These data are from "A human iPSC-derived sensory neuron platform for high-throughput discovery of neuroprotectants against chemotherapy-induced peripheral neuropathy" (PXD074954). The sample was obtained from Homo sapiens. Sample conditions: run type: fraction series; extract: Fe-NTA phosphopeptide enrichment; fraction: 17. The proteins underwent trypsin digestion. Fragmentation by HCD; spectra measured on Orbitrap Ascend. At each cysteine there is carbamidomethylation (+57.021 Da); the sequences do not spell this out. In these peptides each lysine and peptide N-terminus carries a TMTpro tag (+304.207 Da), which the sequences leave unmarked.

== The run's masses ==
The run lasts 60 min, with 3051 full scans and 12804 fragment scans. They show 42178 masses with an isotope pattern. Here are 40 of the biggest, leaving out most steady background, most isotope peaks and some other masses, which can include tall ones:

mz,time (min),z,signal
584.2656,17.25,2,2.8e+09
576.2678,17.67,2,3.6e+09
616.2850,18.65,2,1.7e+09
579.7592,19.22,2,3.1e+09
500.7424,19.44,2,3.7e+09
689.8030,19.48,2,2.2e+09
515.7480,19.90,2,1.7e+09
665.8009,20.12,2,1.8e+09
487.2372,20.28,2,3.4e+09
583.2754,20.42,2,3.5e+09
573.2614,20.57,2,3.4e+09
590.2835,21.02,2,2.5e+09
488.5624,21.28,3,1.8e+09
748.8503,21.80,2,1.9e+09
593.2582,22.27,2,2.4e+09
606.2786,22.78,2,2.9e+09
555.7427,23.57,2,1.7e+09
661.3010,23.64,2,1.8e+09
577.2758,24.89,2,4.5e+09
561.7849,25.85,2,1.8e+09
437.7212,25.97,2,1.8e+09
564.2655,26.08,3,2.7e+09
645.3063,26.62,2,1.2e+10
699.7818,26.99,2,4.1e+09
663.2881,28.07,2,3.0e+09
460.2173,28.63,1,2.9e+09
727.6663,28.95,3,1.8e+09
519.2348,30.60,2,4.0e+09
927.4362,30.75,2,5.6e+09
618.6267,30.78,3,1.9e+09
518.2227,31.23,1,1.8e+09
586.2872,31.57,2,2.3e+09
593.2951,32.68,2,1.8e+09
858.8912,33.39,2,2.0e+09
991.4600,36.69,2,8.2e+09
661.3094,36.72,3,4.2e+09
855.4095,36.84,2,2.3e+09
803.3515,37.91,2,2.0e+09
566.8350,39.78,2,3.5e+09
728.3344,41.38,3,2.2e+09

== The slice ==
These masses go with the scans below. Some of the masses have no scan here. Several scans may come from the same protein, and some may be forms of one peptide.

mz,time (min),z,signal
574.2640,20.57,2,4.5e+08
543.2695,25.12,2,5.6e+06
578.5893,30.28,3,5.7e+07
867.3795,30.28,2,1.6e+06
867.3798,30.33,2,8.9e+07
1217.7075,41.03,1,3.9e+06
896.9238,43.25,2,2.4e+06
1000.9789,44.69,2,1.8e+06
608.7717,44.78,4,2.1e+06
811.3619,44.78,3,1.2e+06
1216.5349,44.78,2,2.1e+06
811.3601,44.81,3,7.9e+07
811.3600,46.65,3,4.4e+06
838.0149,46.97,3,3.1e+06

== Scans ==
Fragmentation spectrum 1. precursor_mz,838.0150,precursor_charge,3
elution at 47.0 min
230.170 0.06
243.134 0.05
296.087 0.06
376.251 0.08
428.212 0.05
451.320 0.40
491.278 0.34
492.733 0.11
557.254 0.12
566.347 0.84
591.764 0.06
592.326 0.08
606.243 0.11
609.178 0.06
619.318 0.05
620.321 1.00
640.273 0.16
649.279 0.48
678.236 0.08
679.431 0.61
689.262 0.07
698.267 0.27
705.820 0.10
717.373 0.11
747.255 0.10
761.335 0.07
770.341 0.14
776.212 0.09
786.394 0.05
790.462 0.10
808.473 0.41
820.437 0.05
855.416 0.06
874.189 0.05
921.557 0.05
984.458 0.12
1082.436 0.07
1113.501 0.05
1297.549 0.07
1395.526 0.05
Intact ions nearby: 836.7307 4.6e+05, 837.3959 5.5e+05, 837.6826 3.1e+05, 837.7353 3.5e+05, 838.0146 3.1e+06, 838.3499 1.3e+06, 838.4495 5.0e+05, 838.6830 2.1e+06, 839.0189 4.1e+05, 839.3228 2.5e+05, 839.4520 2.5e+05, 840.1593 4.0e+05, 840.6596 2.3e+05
Peak annotations: 451.320 is y1; 566.347 is y2; 679.431 is y3; 808.473 is y4; 921.557 is y5; 376.251 is b1; 491.278 is b2; 620.321 is b3; 717.373 is b4; 790.462 is y4-H2O; 786.394 is b5-H3PO4; 1082.436 is b7-H3PO4; 592.326 is a3; 243.134 is internal-LE
Likeliest peptide: ADEPS[Phospho]S[Phospho]EES[Phospho]DLEIDK
Confidence: 0.98
Source protein: Putative protein FAM10A4 (ST13P4, Q8IZP2) (or a close relative)

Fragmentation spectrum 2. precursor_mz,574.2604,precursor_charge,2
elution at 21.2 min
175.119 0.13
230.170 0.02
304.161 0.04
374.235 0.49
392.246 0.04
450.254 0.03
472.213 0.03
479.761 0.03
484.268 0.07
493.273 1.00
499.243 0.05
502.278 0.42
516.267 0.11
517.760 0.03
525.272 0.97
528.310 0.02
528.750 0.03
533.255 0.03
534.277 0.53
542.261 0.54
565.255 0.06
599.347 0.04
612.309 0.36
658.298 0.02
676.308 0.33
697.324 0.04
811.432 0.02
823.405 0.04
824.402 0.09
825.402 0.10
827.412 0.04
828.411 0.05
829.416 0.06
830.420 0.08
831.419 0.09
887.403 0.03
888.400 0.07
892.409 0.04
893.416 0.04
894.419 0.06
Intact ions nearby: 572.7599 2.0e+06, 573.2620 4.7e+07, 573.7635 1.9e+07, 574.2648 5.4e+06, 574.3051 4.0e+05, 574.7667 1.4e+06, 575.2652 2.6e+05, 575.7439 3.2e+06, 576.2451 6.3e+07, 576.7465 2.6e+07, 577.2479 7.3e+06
Peak annotations: 175.119 is y1; 304.161 is y2; 676.308 is y6; 472.213 is b1; 697.324 is b4; 612.309 is y6-CH4SO; 658.298 is y6-H2O; 528.310 is b3-H3PO4; 599.347 is b4-H3PO4; 525.272 is precursor-H3PO4²⁺; 542.261 is precursor-CH4SO²⁺; 565.255 is precursor-H2O²⁺
Likeliest peptide: S[Phospho]PGAM[Oxidation]ER
Confidence: 0.99
Source protein: Focal adhesion kinase 1 (PTK2, Q05397)

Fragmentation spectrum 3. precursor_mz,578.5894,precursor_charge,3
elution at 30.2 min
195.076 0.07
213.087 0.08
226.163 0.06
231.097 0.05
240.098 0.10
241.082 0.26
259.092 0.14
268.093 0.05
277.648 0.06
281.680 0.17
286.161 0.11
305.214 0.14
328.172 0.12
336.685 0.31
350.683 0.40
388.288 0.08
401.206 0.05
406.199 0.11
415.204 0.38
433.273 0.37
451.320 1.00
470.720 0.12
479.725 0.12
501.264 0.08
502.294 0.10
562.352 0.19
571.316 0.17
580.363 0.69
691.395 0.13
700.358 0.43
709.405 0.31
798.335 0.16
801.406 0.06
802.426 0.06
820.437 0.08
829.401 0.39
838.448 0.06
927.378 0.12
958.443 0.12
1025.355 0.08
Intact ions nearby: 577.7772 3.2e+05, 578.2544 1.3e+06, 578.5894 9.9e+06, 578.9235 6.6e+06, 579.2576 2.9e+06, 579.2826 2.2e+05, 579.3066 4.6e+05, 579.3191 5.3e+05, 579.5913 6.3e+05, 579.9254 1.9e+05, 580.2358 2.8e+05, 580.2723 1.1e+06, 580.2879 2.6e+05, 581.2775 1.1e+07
Peak annotations: 451.320 is y1; 226.163 is y1²⁺; 580.363 is y2; 709.405 is y3; 838.448 is y4; 433.273 is b1; 1025.355 is b5; 562.352 is y2-H2O; 281.680 is y2-H2O²⁺; 691.395 is y3-H2O; 820.437 is y4-H2O; 502.294 is b2-H3PO4; 798.335 is b4-H3PO4; 927.378 is b5-H3PO4; 231.097 is internal-EE-CO; 241.082 is internal-EE-H2O; 259.092 is internal-EE; 305.214 is cleaved tag
Likeliest peptide: QS[Phospho]S[Phospho]EEEEK
Confidence: 0.99
Source protein: Zinc transporter SLC39A7 (SLC39A7, Q92504)

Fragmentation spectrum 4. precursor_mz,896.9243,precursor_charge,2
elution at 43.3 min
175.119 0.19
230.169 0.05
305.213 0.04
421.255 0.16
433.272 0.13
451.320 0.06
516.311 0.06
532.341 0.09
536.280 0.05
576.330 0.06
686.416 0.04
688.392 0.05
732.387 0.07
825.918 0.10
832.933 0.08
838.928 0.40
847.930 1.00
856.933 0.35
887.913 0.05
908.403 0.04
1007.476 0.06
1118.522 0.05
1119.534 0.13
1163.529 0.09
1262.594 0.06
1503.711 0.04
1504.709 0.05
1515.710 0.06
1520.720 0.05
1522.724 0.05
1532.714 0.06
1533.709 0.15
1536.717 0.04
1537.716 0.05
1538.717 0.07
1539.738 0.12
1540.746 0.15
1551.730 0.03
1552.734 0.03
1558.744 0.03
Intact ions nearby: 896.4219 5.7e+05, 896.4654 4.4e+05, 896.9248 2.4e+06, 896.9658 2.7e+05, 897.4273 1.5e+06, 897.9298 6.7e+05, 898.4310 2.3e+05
Peak annotations: 175.119 is y1; 421.255 is y3; 536.280 is y4; 908.403 is y7; 1007.476 is y8; 433.272 is b1; 532.341 is b2; 1163.529 is y10-H3PO4; 1262.594 is y11-H3PO4; 688.392 is b4-H3PO4; 847.930 is precursor-H3PO4²⁺; 887.913 is precursor-H2O²⁺; 305.213 is cleaved tag
Likeliest peptide: QVSS[Phospho]VNEEDFVR
Confidence: 0.65
Other candidates: QVS[Phospho]SVNEEDFVR, probability 0.30
These differ only in where the modification sits.
Source protein: Interleukin-6 receptor subunit beta (IL6ST, P40189)

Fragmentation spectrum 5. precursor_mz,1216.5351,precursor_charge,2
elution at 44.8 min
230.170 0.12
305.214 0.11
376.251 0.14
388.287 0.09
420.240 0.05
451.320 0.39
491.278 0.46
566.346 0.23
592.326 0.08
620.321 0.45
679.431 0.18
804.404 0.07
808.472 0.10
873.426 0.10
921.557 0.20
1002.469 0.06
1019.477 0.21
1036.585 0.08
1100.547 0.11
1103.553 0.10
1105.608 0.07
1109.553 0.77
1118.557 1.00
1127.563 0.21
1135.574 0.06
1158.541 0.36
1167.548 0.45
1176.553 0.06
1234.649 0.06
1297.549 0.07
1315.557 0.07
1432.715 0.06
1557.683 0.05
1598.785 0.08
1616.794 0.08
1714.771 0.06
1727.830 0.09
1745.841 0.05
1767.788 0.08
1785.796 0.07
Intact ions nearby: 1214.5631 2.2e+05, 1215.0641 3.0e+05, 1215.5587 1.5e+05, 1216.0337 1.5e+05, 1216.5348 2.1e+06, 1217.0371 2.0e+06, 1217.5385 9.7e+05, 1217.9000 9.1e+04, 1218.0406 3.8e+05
Against scan 1, this peptide measures about 79.97 Da lighter. Shared peaks include scan 1's b1, b2, b3, y1, y2, y3, y4 and y5.
Peak annotations: 451.320 is y1; 566.346 is y2; 679.431 is y3; 808.472 is y4; 921.557 is y5; 1036.585 is y6; 376.251 is b1; 491.278 is b2; 620.321 is b3; 804.404 is b5; 1105.608 is y7-H3PO4; 1234.649 is y8-H3PO4; 1714.771 is y12-H3PO4; 873.426 is b6-H3PO4; 1002.469 is b7-H3PO4; 592.326 is a3; 1167.548 is precursor-H3PO4²⁺; 305.214 is cleaved tag
Likeliest peptide: ADEPSS[Phospho]EES[Phospho]DLEIDK
Confidence: 0.95
Source protein: Putative protein FAM10A4 (ST13P4, Q8IZP2) (or a close relative)

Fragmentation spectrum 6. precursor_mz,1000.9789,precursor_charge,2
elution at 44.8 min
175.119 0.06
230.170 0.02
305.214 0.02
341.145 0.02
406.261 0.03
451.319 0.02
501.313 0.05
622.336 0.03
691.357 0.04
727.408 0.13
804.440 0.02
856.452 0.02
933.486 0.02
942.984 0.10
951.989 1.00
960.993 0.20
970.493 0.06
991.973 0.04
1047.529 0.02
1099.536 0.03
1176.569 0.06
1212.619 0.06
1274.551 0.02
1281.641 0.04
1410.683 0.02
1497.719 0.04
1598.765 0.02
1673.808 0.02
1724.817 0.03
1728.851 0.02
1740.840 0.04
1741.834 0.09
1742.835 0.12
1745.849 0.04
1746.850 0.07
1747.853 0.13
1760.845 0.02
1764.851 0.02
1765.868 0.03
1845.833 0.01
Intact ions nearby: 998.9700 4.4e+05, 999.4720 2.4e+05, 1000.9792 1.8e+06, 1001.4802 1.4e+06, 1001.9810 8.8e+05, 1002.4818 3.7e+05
Peak annotations: 175.119 is y1; 501.313 is y4; 727.408 is y6; 856.452 is y7; 970.493 is y8; 1099.536 is y9; 1212.619 is y10; 406.261 is b1; 622.336 is b3; 1274.551 is b8; 1281.641 is y11-H3PO4; 1410.683 is y12-H3PO4; 1497.719 is y13-H3PO4; 691.357 is b4-H3PO4; 804.440 is b5-H3PO4; 933.486 is b6-H3PO4; 1047.529 is b7-H3PO4; 1176.569 is b8-H3PO4; 1728.851 is b13-H3PO4; 951.989 is precursor-H3PO4²⁺; 991.973 is precursor-H2O²⁺; 341.145 is internal-NEP; 305.214 is cleaved tag
Likeliest peptide: TSES[Phospho]LENEPENLVR
Confidence: 0.99
Source protein: Chromodomain-helicase-DNA-binding protein 6 (CHD6, Q8TD26)

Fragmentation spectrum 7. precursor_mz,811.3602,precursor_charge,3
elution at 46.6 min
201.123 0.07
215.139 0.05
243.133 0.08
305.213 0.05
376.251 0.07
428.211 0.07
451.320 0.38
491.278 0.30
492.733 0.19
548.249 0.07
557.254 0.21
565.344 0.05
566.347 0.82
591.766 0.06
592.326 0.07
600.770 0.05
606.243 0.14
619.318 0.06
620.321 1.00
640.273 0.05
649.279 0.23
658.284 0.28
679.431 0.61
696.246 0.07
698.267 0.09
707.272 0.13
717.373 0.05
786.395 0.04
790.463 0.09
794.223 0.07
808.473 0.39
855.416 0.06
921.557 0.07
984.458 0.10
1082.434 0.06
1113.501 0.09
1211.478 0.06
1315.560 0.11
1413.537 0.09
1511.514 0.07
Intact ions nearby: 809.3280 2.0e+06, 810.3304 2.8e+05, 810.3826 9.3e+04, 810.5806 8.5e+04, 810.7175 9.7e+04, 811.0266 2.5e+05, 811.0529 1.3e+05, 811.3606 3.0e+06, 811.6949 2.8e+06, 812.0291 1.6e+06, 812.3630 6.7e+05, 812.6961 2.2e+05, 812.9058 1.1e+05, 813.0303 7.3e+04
Same neutral mass as scan 5, at another charge, but 2 min later. A modification may sit on another residue here, which would move the fragments between the two sites. Recurring here: scan 5's b1, b2, b3, y1, y2, y3, y4 and y5.
Peak annotations: 451.320 is y1; 566.347 is y2; 679.431 is y3; 808.473 is y4; 921.557 is y5; 376.251 is b1; 491.278 is b2; 620.321 is b3; 717.373 is b4; 1511.514 is b10; 790.463 is y4-H2O; 786.395 is b5-H3PO4; 1082.434 is b7-H3PO4; 1211.478 is b8-H3PO4; 1413.537 is b10-H3PO4; 592.326 is a3; 215.139 is internal-LE-CO; 243.133 is internal-LE; 305.213 is cleaved tag
Likeliest peptide: ADEPS[Phospho]S[Phospho]EESDLEIDK
Confidence: 0.98
Source protein: Putative protein FAM10A4 (ST13P4, Q8IZP2) (or a close relative)

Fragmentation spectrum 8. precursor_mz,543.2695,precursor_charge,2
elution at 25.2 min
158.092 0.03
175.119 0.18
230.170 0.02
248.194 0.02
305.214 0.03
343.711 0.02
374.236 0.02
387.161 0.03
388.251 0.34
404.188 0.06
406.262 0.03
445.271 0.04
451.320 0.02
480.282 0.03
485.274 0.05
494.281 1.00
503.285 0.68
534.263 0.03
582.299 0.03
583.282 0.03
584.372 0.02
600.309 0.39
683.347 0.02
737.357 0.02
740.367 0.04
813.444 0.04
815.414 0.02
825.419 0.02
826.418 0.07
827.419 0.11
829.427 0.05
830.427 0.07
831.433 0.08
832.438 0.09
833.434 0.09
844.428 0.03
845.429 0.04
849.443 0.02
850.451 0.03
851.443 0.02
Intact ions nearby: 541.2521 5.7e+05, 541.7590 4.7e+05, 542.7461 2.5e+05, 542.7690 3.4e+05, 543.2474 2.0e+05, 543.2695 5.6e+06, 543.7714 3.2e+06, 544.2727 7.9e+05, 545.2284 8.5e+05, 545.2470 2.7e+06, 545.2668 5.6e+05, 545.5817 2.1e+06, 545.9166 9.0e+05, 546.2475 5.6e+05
Peak annotations: 175.119 is y1; 404.188 is y4; 600.309 is y6; 583.282 is b2; 158.092 is y1-NH3; 387.161 is y4-NH3; 582.299 is y6-H2O; 584.372 is b3-H3PO4; 813.444 is b6-H3PO4; 494.281 is precursor-H3PO4²⁺; 534.263 is precursor-H2O²⁺; 305.214 is cleaved tag
Likeliest peptide: T[Phospho]PVGGDR
Confidence: 0.99
Source protein: Synaptotagmin-like protein 4 (SYTL4, Q96C24)

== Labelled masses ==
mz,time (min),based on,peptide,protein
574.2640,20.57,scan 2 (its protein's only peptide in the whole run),S[Phospho]PGAM[Oxidation]ER,PTK2 (rests on one peptide)
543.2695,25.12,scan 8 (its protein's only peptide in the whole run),T[Phospho]PVGGDR,SYTL4 (rests on one peptide)
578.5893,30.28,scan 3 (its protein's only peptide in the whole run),QS[Phospho]S[Phospho]EEEEK,SLC39A7 (rests on one peptide)
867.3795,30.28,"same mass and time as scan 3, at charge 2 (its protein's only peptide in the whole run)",QS[Phospho]S[Phospho]EEEEK,SLC39A7 (rests on one peptide)
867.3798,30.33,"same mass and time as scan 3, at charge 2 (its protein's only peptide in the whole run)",QS[Phospho]S[Phospho]EEEEK,SLC39A7 (rests on one peptide)
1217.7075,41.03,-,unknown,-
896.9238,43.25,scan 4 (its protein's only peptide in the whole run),QVSS[Phospho]VNEEDFVR (site uncertain),IL6ST (rests on one peptide)
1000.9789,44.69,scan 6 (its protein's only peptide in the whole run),TSES[Phospho]LENEPENLVR,CHD6 (rests on one peptide)
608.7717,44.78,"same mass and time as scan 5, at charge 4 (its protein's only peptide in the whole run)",ADEPSS[Phospho]EES[Phospho]DLEIDK,ST13P4 (or a close relative) (rests on one peptide)
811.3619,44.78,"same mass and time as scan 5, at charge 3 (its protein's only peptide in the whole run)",ADEPSS[Phospho]EES[Phospho]DLEIDK,ST13P4 (or a close relative) (rests on one peptide)
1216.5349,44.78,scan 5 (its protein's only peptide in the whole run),ADEPSS[Phospho]EES[Phospho]DLEIDK,ST13P4 (or a close relative) (rests on one peptide)
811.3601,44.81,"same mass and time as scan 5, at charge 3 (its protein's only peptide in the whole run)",ADEPSS[Phospho]EES[Phospho]DLEIDK,ST13P4 (or a close relative) (rests on one peptide)
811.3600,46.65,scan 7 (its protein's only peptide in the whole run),ADEPS[Phospho]S[Phospho]EESDLEIDK,ST13P4 (or a close relative) (rests on one peptide)
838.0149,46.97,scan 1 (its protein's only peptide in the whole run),ADEPS[Phospho]S[Phospho]EES[Phospho]DLEIDK,ST13P4 (or a close relative) (rests on one peptide)